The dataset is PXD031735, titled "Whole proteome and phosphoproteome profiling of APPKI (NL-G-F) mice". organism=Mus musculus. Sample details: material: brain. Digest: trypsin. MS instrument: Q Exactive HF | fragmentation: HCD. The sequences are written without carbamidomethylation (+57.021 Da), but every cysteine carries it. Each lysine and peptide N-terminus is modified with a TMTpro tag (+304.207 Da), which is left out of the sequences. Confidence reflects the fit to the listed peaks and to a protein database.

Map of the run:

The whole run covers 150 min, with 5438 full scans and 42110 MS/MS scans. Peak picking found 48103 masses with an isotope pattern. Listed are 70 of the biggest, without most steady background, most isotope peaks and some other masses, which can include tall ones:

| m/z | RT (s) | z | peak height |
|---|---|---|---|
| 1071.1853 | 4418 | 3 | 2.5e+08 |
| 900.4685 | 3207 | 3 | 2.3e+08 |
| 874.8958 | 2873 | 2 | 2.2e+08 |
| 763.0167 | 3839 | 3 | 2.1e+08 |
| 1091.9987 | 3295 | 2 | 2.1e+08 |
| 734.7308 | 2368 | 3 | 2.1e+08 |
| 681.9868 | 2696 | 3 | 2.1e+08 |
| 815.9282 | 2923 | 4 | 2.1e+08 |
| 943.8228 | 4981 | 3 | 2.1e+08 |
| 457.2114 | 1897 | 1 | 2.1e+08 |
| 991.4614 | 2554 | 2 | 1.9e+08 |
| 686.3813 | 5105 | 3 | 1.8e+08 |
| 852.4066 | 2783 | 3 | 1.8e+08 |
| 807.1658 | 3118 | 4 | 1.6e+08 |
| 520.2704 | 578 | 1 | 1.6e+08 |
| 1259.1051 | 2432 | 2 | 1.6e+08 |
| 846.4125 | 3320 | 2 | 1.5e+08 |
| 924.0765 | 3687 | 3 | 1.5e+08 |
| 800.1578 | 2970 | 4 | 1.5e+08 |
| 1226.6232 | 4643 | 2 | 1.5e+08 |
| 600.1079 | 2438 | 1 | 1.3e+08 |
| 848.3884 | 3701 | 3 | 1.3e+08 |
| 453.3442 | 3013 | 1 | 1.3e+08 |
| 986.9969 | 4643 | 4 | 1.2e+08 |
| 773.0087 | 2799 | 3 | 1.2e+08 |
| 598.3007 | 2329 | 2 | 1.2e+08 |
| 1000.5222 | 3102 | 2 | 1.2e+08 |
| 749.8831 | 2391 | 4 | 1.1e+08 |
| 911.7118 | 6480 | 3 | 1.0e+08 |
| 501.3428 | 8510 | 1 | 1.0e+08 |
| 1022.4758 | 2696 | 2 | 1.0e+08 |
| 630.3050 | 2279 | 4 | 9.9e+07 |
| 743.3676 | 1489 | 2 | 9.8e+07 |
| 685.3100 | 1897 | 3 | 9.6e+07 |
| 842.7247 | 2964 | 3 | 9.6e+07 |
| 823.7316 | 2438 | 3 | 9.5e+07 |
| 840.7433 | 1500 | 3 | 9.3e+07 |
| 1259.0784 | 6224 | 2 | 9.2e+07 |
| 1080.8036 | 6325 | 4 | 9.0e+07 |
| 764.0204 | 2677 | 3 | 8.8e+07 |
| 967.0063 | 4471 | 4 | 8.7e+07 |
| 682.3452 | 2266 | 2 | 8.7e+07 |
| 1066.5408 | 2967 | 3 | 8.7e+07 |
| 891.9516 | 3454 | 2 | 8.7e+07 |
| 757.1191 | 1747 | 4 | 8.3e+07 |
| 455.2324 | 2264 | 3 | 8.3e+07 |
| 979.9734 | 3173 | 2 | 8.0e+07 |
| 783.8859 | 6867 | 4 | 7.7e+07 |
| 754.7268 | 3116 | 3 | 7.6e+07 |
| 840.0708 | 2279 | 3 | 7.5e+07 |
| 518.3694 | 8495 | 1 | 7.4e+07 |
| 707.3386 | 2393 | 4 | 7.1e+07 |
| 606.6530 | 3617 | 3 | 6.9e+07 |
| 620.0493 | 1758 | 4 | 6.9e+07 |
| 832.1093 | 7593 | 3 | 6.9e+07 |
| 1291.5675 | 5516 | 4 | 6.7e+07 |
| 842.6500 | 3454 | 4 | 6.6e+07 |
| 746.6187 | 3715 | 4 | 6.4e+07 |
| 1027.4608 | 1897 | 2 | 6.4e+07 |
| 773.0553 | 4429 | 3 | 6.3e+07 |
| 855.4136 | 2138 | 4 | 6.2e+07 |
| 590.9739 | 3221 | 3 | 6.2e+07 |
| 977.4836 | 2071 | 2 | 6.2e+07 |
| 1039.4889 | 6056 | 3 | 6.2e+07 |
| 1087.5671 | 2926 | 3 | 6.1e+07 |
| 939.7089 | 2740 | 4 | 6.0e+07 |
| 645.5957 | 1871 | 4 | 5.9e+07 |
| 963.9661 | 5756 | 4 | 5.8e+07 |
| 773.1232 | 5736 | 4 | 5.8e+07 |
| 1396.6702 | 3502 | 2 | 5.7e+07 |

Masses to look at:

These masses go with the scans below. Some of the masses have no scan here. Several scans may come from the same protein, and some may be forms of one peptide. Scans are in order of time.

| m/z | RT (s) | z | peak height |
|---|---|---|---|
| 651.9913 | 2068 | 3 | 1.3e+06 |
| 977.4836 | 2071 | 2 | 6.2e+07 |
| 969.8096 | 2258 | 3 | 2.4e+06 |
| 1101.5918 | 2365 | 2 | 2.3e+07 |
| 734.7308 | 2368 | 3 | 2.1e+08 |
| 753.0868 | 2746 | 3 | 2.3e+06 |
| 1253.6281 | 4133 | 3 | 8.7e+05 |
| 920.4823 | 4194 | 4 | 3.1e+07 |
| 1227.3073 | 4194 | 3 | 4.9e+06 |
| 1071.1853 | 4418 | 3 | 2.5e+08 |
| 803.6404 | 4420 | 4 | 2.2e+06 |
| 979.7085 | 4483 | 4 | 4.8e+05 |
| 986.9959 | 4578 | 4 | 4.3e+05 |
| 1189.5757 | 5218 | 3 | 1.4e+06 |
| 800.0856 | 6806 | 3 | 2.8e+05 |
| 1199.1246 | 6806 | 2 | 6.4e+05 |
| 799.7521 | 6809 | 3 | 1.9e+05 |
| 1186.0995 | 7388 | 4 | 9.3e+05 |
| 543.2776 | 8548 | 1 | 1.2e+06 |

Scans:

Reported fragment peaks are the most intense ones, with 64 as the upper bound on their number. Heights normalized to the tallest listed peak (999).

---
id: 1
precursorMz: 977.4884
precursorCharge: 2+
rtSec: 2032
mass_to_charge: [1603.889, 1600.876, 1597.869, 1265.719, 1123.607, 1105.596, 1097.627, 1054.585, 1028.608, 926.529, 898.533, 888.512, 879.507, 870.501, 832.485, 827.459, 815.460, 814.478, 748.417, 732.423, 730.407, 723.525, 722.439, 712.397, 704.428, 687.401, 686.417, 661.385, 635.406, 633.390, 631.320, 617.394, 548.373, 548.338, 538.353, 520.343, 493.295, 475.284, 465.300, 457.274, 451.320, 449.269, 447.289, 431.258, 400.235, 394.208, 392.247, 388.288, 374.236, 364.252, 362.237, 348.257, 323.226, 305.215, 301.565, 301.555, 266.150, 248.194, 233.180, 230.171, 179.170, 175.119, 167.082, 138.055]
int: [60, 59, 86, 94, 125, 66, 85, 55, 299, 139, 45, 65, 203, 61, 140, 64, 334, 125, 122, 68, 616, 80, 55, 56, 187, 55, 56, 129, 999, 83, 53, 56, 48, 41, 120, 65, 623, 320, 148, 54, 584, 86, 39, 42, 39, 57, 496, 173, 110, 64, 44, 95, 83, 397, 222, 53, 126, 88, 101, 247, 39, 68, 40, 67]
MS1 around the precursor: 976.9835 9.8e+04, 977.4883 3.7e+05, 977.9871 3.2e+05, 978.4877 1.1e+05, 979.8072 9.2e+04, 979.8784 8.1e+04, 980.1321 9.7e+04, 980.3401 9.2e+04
Fragment matches: y1 451.320 | y2 538.353 | y3 635.406 | b1 392.247 | b2 493.295 | b4 661.385 | y2-H2O 520.343 | y3-H2O 617.394 | y4-H3PO4 704.428 | y5-H3PO4 832.485 | y7-H3PO4 1028.608 | b2-H2O 475.284 | b5-H3PO4 730.407 | b6-H3PO4 827.459 | b7-H3PO4 926.529 | b8-H3PO4 1054.585 | a1 364.252 | a2 465.300 | a4 633.390 | cleaved tag 305.215
Possible sequences:
1) STPAS[Phospho]PVQS[Phospho]PSK - 0.99
Source protein: Beta-adducin (Add2, Q9QYB8)

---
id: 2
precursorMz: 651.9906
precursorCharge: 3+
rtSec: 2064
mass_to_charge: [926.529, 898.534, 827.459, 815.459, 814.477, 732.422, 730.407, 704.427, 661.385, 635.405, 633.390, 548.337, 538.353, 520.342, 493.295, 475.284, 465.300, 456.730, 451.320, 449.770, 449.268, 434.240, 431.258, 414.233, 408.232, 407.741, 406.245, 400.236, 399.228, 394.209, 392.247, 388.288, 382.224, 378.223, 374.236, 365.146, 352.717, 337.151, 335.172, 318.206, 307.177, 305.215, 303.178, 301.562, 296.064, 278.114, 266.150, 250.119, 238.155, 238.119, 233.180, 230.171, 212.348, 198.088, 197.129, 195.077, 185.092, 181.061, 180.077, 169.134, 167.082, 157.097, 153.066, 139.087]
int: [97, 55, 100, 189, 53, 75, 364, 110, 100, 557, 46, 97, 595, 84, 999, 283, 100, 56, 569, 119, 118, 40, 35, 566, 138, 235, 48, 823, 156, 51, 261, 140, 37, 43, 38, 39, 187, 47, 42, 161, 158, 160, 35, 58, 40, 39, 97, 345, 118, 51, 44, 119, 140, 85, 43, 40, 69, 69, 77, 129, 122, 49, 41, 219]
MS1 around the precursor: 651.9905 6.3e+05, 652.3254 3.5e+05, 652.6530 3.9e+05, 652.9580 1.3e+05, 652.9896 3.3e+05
The same neutral mass as scan 1, at another charge. Recurring here: scan 1's b1, b2, b4, y1, y2 and y3.
Fragment matches: y1 451.320 | y2 538.353 | y3 635.405 | y3++ 318.206 | b1 392.247 | b2 493.295 | b4 661.385 | y2-H2O 520.342 | y4-H3PO4 704.427 | y4-H3PO4++ 352.717 | y5-H2O++ 456.730 | b2-H2O 475.284 | b5-H3PO4 730.407 | b6-H3PO4 827.459 | b7-H3PO4 926.529 | a2 465.300 | a4 633.390 | internal-PS-CO 157.097 | internal-PS-H2O 167.082 | internal-PV-CO 169.134 | internal-PS 185.092 | internal-PV 197.129 | internal-QS[Phospho] 296.064 | cleaved tag 305.215
Possible sequences:
1) STPAS[Phospho]PVQS[Phospho]PSK - 0.99
Source protein: Beta-adducin (Add2, Q9QYB8)

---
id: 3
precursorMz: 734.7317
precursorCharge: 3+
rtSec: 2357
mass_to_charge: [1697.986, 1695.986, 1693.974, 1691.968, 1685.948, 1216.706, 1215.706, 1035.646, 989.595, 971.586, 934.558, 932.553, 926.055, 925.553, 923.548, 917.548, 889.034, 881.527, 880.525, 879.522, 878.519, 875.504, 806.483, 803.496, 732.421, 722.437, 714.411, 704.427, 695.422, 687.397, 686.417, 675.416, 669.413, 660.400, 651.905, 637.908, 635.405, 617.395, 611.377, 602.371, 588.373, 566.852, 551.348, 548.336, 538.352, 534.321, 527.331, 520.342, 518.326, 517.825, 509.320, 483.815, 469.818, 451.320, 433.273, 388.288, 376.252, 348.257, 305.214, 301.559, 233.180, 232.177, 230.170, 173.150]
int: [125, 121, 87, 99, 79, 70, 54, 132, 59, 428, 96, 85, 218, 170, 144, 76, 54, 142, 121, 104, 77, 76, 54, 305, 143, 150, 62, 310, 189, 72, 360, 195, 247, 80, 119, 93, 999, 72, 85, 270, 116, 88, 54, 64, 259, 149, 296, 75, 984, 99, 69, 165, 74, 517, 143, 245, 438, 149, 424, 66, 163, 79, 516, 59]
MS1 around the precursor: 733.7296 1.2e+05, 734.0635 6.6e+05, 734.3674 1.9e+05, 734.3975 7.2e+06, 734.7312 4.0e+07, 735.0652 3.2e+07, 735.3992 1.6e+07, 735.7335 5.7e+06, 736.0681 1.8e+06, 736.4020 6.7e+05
Fragment matches: y1 451.320 | y2 538.352 | y3 635.405 | b1 376.252 | b2 433.273 | b3 534.321 | b4++ 483.815 | y2-H2O 520.342 | y3-H2O 617.395 | y4-H3PO4 704.427 | y5-H3PO4 803.496 | y7-H3PO4 971.586 | b5-H3PO4 1035.646 | b5-H3PO4++ 518.326 | b6-H3PO4++ 566.852 | b7-H3PO4++ 602.371 | b8-H3PO4++ 651.905 | a1 348.257 | cleaved tag 305.214
Possible sequences:
1) AGTKS[Phospho]PAVS[Phospho]PSK - 0.99
Source protein: Beta-adducin (Add2, Q9QYB8)

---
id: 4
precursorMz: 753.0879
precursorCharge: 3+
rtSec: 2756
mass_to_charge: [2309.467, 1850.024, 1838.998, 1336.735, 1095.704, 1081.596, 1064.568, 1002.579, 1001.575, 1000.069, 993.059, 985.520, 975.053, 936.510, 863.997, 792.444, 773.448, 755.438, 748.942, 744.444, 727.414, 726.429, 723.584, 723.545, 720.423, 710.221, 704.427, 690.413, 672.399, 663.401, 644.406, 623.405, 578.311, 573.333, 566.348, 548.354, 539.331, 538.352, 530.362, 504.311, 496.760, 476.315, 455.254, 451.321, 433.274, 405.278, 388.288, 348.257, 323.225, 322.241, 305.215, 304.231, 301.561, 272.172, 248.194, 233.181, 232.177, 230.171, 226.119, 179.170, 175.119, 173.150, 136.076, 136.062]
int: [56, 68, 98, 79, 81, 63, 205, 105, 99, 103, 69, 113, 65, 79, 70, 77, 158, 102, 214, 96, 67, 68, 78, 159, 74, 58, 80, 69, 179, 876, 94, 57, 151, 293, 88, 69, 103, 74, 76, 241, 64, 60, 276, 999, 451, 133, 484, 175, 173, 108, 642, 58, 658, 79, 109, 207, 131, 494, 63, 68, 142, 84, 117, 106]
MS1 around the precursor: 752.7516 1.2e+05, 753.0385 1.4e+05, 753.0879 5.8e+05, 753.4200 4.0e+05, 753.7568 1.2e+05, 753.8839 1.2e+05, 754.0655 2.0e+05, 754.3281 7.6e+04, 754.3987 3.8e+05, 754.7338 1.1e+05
Fragment matches: y1 451.321 | y2 566.348 | y3 663.401 | y4 1095.704 | y4++ 548.354 | y7++ 744.444 | b1 433.274 | b2 504.311 | y10-H3PO4++ 863.997 | b3-H3PO4 573.333 | b4-H3PO4 672.399 | b5-H3PO4 773.448 | b6-H3PO4 936.510 | b7-H3PO4 1064.568 | b8-H3PO4++ 748.942 | a1 405.278 | a2 476.315 | p-H3PO4+++ 720.423 | internal-KP 530.362 | imm(Y) 136.076 | cleaved tag 305.215
Possible sequences:
1) QAS[Phospho]VTYQKPDK - 0.80
2) QASVT[Phospho]YQKPDK - 0.15
Source protein: Syndecan-3 (Sdc3, Q64519)

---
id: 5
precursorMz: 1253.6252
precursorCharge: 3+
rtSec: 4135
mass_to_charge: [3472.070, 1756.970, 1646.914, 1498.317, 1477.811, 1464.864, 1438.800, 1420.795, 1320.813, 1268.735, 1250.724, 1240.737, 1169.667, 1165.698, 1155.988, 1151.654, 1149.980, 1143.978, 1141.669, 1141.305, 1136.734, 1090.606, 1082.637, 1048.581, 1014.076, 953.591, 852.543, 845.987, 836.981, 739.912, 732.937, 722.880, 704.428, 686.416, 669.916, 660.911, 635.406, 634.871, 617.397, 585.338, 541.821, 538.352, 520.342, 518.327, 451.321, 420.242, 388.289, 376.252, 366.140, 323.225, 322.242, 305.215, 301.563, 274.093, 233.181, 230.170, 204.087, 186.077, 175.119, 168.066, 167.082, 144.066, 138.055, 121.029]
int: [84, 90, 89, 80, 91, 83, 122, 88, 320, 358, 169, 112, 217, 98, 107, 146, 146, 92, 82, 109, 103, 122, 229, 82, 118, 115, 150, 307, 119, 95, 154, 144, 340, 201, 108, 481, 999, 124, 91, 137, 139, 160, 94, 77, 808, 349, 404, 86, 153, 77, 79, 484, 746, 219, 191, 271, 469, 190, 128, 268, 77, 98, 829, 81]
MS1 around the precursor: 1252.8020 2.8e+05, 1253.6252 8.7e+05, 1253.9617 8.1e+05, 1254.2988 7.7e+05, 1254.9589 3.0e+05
Fragment matches: y1 451.321 | y2 538.352 | y3 635.406 | b1 420.242 | b2 852.543 | b3 953.591 | b4 1082.637 | b4++ 541.821 | b5 1169.667 | b5++ 585.338 | b6 1268.735 | b6++ 634.871 | y2-H2O 520.342 | y3-H2O 617.397 | y4-H3PO4 704.428 | y5-H3PO4 1136.734 | y7-H3PO4 1320.813 | y7-H3PO4++ 660.911 | y9-H3PO4 1464.864 | y9-H3PO4++ 732.937 | y11-H3PO4++ 845.987 | b5-H2O 1151.654 | b6-H2O 1250.724 | b8-H3PO4 1438.800 | a5 1141.669 | a6 1240.737 | cleaved tag 305.215
Possible sequences:
1) DKTESVTS[Phospho]GPLS[Phospho]PEGSPSKS[Phospho]PSK - 0.85
2) DKTESVT[Phospho]SGPLS[Phospho]PEGSPSKS[Phospho]PSK - 0.10
Source protein: Beta-adducin (Add2, Q9QYB8)

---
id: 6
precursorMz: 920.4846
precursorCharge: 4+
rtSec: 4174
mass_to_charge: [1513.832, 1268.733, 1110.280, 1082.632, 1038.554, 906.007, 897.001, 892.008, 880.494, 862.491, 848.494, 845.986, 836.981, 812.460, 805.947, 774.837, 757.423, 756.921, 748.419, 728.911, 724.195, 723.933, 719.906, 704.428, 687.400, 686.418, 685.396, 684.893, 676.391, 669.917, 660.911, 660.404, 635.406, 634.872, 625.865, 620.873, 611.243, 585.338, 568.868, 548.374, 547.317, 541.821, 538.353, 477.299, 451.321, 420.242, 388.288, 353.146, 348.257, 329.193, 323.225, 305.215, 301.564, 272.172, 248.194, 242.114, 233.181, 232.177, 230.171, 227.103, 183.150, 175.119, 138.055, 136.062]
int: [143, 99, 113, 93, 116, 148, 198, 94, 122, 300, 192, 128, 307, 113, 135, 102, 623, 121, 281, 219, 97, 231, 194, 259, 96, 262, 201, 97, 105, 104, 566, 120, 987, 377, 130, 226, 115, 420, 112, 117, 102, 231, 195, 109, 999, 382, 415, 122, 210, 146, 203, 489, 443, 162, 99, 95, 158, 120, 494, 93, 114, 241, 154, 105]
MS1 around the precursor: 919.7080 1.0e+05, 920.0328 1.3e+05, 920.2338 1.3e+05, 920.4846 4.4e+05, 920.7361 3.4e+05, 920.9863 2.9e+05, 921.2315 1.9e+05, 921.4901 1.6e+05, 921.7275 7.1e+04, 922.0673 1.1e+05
Relative to scan 5, the neutral mass is about 79.94 Da lighter. The peaks in common include that scan's b4, b4++, b5++, b6, b6++, y1, y2 and y3.
Fragment matches: y1 451.321 | y2 538.353 | y3 635.406 | b1 420.242 | b3++ 477.299 | b4 1082.632 | b4++ 541.821 | b5++ 585.338 | b6 1268.733 | b6++ 634.872 | b7++ 685.396 | b8++ 728.911 | b9 1513.832 | b9++ 757.423 | b10++ 805.947 | b11++ 862.491 | y4-H3PO4 704.428 | y5-H3PO4++ 568.868 | y7-H3PO4++ 660.911 | y11-H3PO4++ 845.986 | b6-H2O++ 625.865 | b7-H2O++ 676.391 | b8-H2O++ 719.906 | b9-H2O++ 748.419 | b12-H3PO4++ 897.001 | b15-H3PO4++ 1038.554 | internal-PE 227.103 | internal-SGP 242.114 | cleaved tag 305.215
Possible sequences:
1) DKTESVTSGPLS[Phospho]PEGSPSKS[Phospho]PSK - 0.90
2) DKTESVTSGPLSPEGS[Phospho]PSKS[Phospho]PSK - 0.05
Source protein: Beta-adducin (Add2, Q9QYB8)

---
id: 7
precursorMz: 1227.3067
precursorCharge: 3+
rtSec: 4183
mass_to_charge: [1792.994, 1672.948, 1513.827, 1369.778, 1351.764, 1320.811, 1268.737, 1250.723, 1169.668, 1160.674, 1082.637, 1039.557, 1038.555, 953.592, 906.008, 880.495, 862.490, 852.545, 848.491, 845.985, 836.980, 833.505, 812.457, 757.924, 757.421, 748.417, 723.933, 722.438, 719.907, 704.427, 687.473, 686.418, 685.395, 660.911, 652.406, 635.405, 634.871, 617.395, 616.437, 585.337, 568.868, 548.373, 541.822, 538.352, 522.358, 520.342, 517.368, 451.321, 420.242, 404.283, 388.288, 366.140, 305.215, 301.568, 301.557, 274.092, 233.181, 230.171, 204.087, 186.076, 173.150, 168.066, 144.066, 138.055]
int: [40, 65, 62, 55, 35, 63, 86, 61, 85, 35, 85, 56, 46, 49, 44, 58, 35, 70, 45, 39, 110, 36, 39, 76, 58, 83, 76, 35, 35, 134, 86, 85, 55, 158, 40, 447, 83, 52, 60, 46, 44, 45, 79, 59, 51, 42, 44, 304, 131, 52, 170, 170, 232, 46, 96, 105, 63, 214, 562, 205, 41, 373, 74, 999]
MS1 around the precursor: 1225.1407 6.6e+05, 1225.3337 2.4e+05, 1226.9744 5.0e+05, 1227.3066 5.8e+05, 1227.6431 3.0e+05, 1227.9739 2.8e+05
Fragment matches: y1 451.321 | y2 538.352 | y3 635.405 | b1 420.242 | b2 852.545 | b3 953.592 | b4 1082.637 | b4++ 541.822 | b5 1169.668 | b5++ 585.337 | b6 1268.737 | b6++ 634.871 | b7 1369.778 | b7++ 685.395 | b9 1513.827 | b9++ 757.421 | b11++ 862.490 | y2-H2O 520.342 | y3-H2O 617.395 | y4-H3PO4 704.427 | y5-H3PO4++ 568.868 | y7-H3PO4 1320.811 | y7-H3PO4++ 660.911 | y11-H3PO4++ 845.985 | b6-H2O 1250.723 | b7-H2O 1351.764 | b8-H2O++ 719.907 | b9-H2O++ 748.417 | b12-H3PO4 1792.994 | b15-H3PO4++ 1038.555 | cleaved tag 305.215 | b9++ 13C 757.924
Possible sequences:
1) DKTESVTSGPLS[Phospho]PEGSPSKS[Phospho]PSK with an M+1 precursor - 0.55
2) DKTESVTSGPLSPEGS[Phospho]PSKS[Phospho]PSK with an M+1 precursor - 0.35
Source protein: Beta-adducin (Add2, Q9QYB8)

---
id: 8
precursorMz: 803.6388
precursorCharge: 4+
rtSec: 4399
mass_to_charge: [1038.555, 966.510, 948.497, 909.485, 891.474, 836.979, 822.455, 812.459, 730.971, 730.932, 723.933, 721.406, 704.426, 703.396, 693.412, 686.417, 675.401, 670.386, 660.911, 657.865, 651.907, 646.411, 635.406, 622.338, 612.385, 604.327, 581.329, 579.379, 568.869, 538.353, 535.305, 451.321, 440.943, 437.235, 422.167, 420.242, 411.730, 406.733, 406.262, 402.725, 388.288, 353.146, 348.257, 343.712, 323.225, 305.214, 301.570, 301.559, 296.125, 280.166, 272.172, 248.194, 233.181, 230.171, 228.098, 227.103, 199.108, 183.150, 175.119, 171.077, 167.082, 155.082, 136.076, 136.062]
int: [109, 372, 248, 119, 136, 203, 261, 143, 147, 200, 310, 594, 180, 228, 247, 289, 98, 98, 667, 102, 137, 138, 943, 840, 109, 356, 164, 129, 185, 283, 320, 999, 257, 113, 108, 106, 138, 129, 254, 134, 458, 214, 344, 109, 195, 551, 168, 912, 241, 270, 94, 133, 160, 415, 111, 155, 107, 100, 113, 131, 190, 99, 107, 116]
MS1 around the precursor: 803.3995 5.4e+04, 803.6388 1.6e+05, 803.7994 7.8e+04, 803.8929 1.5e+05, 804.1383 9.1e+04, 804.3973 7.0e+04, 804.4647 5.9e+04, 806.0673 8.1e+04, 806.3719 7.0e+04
Compared with scan 6, the neutral mass is about 467.38 Da lighter. Recurring here: that scan's y1, y2 and y3.
Fragment matches: y1 451.321 | y2 538.353 | y3 635.406 | b1 406.262 | b2 535.305 | b3 622.338 | b4 721.406 | b5 822.455 | b6 909.485 | b7 966.510 | y4-H3PO4 704.426 | y5-H3PO4++ 568.869 | y6-H3PO4++ 612.385 | y7-H3PO4++ 660.911 | b3-H2O 604.327 | b4-H2O 703.396 | b6-H2O 891.474 | b7-H2O 948.497 | a4 693.412 | internal-GP 155.082 | internal-PE-CO 199.108 | internal-PE 227.103 | cleaved tag 305.214
Possible sequences:
1) TESVTSGPLS[Phospho]PEGS[Phospho]PSKS[Phospho]PSK - 0.98
Source protein: Beta-adducin (Add2, Q9QYB8)

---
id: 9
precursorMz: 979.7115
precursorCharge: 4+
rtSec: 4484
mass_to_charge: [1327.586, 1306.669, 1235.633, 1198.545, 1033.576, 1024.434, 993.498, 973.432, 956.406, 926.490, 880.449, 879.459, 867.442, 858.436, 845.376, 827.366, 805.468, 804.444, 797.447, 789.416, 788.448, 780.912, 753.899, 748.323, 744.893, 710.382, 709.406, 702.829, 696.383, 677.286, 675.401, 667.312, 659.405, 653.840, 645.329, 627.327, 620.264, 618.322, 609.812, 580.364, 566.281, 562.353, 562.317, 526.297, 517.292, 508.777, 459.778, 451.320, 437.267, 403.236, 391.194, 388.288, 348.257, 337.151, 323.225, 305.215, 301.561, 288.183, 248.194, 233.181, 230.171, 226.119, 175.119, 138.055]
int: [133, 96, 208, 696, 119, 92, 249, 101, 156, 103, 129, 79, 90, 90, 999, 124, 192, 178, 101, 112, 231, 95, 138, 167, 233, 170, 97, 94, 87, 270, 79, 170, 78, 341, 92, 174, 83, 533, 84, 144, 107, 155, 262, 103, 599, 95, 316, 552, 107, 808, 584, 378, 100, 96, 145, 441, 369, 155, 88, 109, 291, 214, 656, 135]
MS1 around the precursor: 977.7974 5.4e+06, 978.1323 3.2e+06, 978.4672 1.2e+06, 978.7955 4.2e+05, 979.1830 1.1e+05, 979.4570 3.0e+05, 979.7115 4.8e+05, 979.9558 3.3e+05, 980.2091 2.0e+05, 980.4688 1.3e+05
Fragment matches: y1 175.119 | y3 391.194 | y6 620.264 | y7 677.286 | y8 748.323 | y9 845.376 | y10 973.432 | y12 1198.545 | y13 1327.586 | y14++ 880.449 | y16++ 993.498 | b2++ 288.183 | b6++ 566.281 | b8++ 667.312 | b9++ 702.829 | y9-H2O 827.366 | y10-NH3 956.406 | b4-H3PO4 805.468 | b4-H3PO4++ 403.236 | b5-H3PO4++ 459.778 | b6-H3PO4 1033.576 | b6-H3PO4++ 517.292 | b8-H3PO4 1235.633 | b8-H3PO4++ 618.322 | b9-H3PO4 1306.669 | b9-H3PO4++ 653.840 | b10-H3PO4++ 710.382 | b11-H3PO4++ 753.899 | b12-H3PO4++ 789.416 | internal-PQ 226.119 | internal-EK 562.353 | internal-PEK 659.405 | internal-PEKE 788.448 | cleaved tag 305.215
Possible sequences:
1) NRFT[Phospho]IDSDAISASS[Phospho]PEKEPQQPAGGGDTDR with an M+1 precursor - 0.85
2) NRFT[Phospho]IDSDAISAS[Phospho]SPEKEPQQPAGGGDTDR with an M+1 precursor - 0.15
Source protein: Rho guanine nucleotide exchange factor TIAM1 (Tiam1, Q60610)

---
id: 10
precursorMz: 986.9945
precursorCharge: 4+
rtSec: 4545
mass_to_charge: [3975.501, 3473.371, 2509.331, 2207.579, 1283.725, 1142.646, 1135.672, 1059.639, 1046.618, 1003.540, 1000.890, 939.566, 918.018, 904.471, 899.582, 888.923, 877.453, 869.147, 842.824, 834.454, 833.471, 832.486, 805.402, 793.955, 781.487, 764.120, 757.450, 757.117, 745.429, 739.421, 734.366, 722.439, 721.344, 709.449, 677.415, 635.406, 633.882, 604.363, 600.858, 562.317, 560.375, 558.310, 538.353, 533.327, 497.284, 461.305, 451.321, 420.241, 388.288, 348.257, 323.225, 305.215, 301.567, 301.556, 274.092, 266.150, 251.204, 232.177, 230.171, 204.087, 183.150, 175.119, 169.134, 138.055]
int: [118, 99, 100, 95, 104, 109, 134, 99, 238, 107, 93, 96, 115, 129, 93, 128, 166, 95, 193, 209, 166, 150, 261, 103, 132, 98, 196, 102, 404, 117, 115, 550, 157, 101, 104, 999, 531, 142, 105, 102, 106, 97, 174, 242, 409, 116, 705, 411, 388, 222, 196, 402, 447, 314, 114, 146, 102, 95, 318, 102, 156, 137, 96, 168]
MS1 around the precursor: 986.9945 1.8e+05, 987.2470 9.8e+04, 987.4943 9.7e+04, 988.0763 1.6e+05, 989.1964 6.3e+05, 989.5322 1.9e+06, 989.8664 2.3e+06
Relative to scan 1, this peptide measures about 1990.99 Da heavier. The peaks in common include scan 1's y1, y2 and y3.
Fragment matches: y1 451.321 | y2 538.353 | y3 635.406 | y4 722.439 | y7 1046.618 | y13+++ 721.344 | b1 420.241 | b2 533.327 | b3 604.363 | b5 834.454 | b6++ 633.882 | b12+++ 739.421 | y5-H2O 832.486 | y5-NH3 833.471 | y10-H3PO4 1283.725 | b9-H3PO4++ 745.429 | b10-H3PO4++ 793.955 | b12-H3PO4++ 1059.639 | cleaved tag 305.215
Possible sequences:
1) DIATEKPGS[Phospho]PVKS[Phospho]T[Phospho]PAS[Phospho]PVQSPSK - 0.95
Source protein: Beta-adducin (Add2, Q9QYB8)

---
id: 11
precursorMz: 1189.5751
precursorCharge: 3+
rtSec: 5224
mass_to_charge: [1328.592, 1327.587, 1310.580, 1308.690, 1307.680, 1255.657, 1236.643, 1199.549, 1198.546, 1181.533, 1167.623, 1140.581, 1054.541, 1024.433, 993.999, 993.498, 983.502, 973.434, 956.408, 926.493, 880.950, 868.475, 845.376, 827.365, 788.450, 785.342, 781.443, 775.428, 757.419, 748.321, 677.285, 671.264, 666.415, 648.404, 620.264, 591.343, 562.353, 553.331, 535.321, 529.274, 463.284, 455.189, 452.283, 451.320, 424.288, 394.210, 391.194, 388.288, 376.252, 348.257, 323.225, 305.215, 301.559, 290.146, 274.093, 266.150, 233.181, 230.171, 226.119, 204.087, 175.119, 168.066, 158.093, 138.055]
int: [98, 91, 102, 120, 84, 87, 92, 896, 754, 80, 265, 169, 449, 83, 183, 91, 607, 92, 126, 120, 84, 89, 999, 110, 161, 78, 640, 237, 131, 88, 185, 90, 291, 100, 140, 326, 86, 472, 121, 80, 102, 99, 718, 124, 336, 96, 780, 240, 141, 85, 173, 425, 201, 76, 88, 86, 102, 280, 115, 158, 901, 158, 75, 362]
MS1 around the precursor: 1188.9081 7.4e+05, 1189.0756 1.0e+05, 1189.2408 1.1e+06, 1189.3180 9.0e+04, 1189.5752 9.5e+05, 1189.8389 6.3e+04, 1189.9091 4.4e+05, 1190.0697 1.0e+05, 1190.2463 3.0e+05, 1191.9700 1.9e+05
Fragment matches: y1 175.119 | y2 290.146 | y3 391.194 | y6 620.264 | y7 677.285 | y8 748.321 | y9 845.376 | y10 973.434 | y12 1198.546 | y13 1327.587 | y16++ 993.498 | y20++ 1199.549 | b1 452.283 | b2 553.331 | b3 666.415 | b4 781.443 | b5 868.475 | b6 983.502 | b7 1054.541 | b8 1167.623 | y1-NH3 158.093 | y9-H2O 827.365 | y10-NH3 956.408 | b2-H2O 535.321 | b3-H2O 648.404 | b9-H2O 1236.643 | b10-H2O 1307.680 | a1 424.288 | internal-PQ 226.119 | internal-PAGGGD 455.189 | internal-EK 562.353 | internal-PEKE 788.450 | cleaved tag 305.215 | y16++ 13C 993.999 | b10-H2O 13C 1308.690 | y13 13C 1328.592
Possible sequences:
1) FTIDSDAISASS[Phospho]PEKEPQQPAGGGDTDR with an M+2 precursor - 0.65
2) FTIDSDAIS[Phospho]ASSPEKEPQQPAGGGDTDR with an M+2 precursor - 0.15
3) FTIDSDAISAS[Phospho]SPEKEPQQPAGGGDTDR with an M+2 precursor - 0.15
Source protein: Rho guanine nucleotide exchange factor TIAM1 (Tiam1, Q60610)

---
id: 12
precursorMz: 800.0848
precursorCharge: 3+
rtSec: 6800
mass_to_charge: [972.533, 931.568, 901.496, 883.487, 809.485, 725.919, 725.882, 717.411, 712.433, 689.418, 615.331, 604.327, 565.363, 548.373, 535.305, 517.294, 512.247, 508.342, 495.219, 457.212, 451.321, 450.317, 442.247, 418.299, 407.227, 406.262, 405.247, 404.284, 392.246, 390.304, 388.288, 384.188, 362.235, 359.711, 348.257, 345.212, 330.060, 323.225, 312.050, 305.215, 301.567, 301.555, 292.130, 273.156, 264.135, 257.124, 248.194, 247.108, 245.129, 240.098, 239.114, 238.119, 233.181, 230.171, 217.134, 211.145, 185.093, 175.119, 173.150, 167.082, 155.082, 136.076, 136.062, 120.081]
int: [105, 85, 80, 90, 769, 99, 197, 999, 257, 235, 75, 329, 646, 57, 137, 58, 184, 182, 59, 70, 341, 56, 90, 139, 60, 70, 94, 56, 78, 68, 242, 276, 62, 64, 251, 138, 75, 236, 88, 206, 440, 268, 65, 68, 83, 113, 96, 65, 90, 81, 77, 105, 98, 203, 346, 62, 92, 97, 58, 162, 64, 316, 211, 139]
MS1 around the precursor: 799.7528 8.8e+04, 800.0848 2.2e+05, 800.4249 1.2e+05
Fragment matches: y1 451.321 | y2 508.342 | y3 565.363 | y4 712.433 | y5 809.485 | y5++ 405.247 | b1 406.262 | b2 535.305 | b2-H2O 517.294 | b3-H3PO4 604.327 | b4-H3PO4 717.411 | b6-H3PO4 901.496 | b7-H3PO4 972.533 | internal-PS-H2O 167.082 | internal-PS 185.093 | internal-LP 211.145 | internal-PF-CO 217.134 | internal-PF 245.129 | internal-QQ 257.124 | internal-QY-CO 264.135 | internal-QY 292.130 | internal-PSAQ 384.188 | internal-PSAQQ 512.247 | imm(F) 120.081 | imm(Y) 136.076 | cleaved tag 305.215
Possible sequences:
1) TES[Phospho]LPSAQQYVPFGGK with an M+1 precursor - 0.95
Source protein: Rho guanine nucleotide exchange factor TIAM1 (Tiam1, Q60610)

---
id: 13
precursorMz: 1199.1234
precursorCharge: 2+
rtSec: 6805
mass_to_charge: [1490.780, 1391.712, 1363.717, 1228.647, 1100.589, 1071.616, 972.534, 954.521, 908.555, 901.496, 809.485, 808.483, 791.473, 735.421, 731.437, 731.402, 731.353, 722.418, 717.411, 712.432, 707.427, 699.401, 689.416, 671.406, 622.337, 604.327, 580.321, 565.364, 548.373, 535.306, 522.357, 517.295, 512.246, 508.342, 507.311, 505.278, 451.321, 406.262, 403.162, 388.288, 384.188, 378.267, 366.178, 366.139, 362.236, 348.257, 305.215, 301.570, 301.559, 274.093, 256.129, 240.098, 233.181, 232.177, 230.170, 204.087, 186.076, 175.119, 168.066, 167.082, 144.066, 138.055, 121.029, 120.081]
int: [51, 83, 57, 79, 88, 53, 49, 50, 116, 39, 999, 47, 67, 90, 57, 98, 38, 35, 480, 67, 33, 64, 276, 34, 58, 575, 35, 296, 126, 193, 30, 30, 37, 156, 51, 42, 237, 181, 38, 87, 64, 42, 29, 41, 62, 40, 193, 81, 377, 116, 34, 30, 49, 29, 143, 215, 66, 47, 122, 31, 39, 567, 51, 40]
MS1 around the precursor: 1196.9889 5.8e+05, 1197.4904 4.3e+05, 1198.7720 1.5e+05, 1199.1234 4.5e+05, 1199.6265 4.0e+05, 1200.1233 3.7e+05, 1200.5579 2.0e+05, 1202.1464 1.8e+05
Fragment matches: y1 451.321 | y2 508.342 | y3 565.364 | y4 712.432 | y5 809.485 | y6 908.555 | y7 1071.616 | b1 406.262 | b2 535.306 | b3 622.337 | b4 735.421 | b2-H2O 517.295 | b3-H2O 604.327 | b4-H2O 717.411 | b6-H3PO4 901.496 | b7-H3PO4 972.534 | b8-H3PO4 1100.589 | b9-H3PO4 1228.647 | b10-H3PO4 1391.712 | b11-H3PO4 1490.780 | a1 378.267 | a2 507.311 | a4 707.427 | imm(F) 120.081 | cleaved tag 305.215
Possible sequences:
1) TESLPS[Phospho]AQQYVPFGGK - 0.98
Source protein: Rho guanine nucleotide exchange factor TIAM1 (Tiam1, Q60610)

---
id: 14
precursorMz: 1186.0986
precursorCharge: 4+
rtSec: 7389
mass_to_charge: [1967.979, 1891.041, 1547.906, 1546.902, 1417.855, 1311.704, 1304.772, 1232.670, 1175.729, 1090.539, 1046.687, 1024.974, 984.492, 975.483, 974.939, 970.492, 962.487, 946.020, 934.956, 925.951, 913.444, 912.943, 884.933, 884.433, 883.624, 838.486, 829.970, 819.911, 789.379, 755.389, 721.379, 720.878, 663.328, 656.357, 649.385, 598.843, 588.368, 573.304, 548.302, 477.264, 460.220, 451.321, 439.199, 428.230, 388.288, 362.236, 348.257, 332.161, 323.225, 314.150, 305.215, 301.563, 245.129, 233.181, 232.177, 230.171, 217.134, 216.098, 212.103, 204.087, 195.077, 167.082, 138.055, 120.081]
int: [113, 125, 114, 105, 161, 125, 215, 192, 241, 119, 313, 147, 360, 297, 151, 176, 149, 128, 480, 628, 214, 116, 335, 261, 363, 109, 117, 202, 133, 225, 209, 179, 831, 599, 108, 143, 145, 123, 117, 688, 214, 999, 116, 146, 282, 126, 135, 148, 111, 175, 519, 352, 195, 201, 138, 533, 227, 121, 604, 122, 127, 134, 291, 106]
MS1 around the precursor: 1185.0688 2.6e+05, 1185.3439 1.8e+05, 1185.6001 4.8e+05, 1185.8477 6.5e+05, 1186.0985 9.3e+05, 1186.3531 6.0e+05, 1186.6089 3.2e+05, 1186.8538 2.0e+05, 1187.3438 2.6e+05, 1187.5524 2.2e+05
Fragment matches: y1 451.321 | y2 883.624 | y3 1046.687 | y4 1175.729 | y4++ 588.368 | y5 1304.772 | y6 1417.855 | y7 1546.902 | y10 1891.041 | y10++ 946.020 | b1 362.236 | b2 477.264 | b3 548.302 | b4 663.328 | b6++ 598.843 | b7 1311.704 | b7++ 656.357 | b8++ 720.878 | b9-H3PO4++ 755.389 | b10-H3PO4++ 819.911 | b11-H3PO4++ 884.433 | b12-H3PO4++ 934.956 | b12-H2O++ 974.939 | b13-H3PO4 1967.979 | b13-H3PO4++ 984.492 | b13-NH3++ 1024.974 | internal-PN 212.103 | internal-SQ 216.098 | internal-PF-CO 217.134 | internal-PF 245.129 | internal-PFS-H2O 314.150 | internal-PFS 332.161 | internal-PFSQ 460.220 | internal-PFSQL 573.304 | internal-DTK 649.385 | imm(F) 120.081 | cleaved tag 305.215 | b8++ 13C 721.379 | b11-H3PO4++ 13C 884.933 | y7 13C 1547.906
Possible sequences:
1) GDADTKDES[Phospho]EETVPNPFSQLTDQELEEYKK with an M+2 precursor - 0.99
Source protein: Beta-adducin (Add2, Q9QYB8)

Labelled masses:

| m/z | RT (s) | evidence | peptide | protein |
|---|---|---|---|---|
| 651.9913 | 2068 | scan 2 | STPAS[Phospho]PVQS[Phospho]PSK | Add2 |
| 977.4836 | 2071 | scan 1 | STPAS[Phospho]PVQS[Phospho]PSK | Add2 |
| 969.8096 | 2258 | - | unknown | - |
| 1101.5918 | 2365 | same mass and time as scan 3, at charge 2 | AGTKS[Phospho]PAVS[Phospho]PSK | Add2 |
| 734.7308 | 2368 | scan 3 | AGTKS[Phospho]PAVS[Phospho]PSK | Add2 |
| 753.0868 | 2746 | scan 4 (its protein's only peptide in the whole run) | QAS[Phospho]VTYQKPDK (site uncertain) | Sdc3 (rests on one peptide) |
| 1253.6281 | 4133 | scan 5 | DKTESVTS[Phospho]GPLS[Phospho]PEGSPSKS[Phospho]PSK (site uncertain) | Add2 |
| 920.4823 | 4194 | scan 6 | DKTESVTSGPLS[Phospho]PEGSPSKS[Phospho]PSK (site uncertain) | Add2 |
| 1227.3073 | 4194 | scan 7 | DKTESVTSGPLS[Phospho]PEGSPSKS[Phospho]PSK with an M+1 precursor (site uncertain) | Add2 |
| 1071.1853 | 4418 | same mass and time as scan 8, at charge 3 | TESVTSGPLS[Phospho]PEGS[Phospho]PSKS[Phospho]PSK | Add2 |
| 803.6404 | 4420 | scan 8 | TESVTSGPLS[Phospho]PEGS[Phospho]PSKS[Phospho]PSK | Add2 |
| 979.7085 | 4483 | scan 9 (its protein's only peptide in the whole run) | NRFT[Phospho]IDSDAISASS[Phospho]PEKEPQQPAGGGDTDR with an M+1 precursor (site uncertain) | Tiam1 (rests on one peptide) |
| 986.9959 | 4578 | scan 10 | DIATEKPGS[Phospho]PVKS[Phospho]T[Phospho]PAS[Phospho]PVQSPSK | Add2 |
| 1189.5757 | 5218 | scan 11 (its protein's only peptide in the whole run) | FTIDSDAISASS[Phospho]PEKEPQQPAGGGDTDR with an M+2 precursor (site uncertain) | Tiam1 (rests on one peptide) |
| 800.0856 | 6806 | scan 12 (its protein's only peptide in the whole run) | TES[Phospho]LPSAQQYVPFGGK with an M+1 precursor | Tiam1 (rests on one peptide) |
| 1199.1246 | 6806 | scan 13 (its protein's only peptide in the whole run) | TESLPS[Phospho]AQQYVPFGGK | Tiam1 (rests on one peptide) |
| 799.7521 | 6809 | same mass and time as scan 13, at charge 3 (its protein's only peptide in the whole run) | TESLPS[Phospho]AQQYVPFGGK | Tiam1 (rests on one peptide) |
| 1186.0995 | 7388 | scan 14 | GDADTKDES[Phospho]EETVPNPFSQLTDQELEEYKK with an M+2 precursor | Add2 |
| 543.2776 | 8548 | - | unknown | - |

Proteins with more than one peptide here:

- Scans 1, 2, 3, 5, 6, 7, 8, 10 and 14: 6 peptides of Beta-adducin (Add2, Q9QYB8). These scans cover residues 541-570, 586-621 and 681-703 of its 725 residues.
- Scans 9, 11, 12 and 13: 3 peptides of Rho guanine nucleotide exchange factor TIAM1 (Tiam1, Q60610). These scans cover residues 1405-1420 and 1453-1482 of its 1591 residues.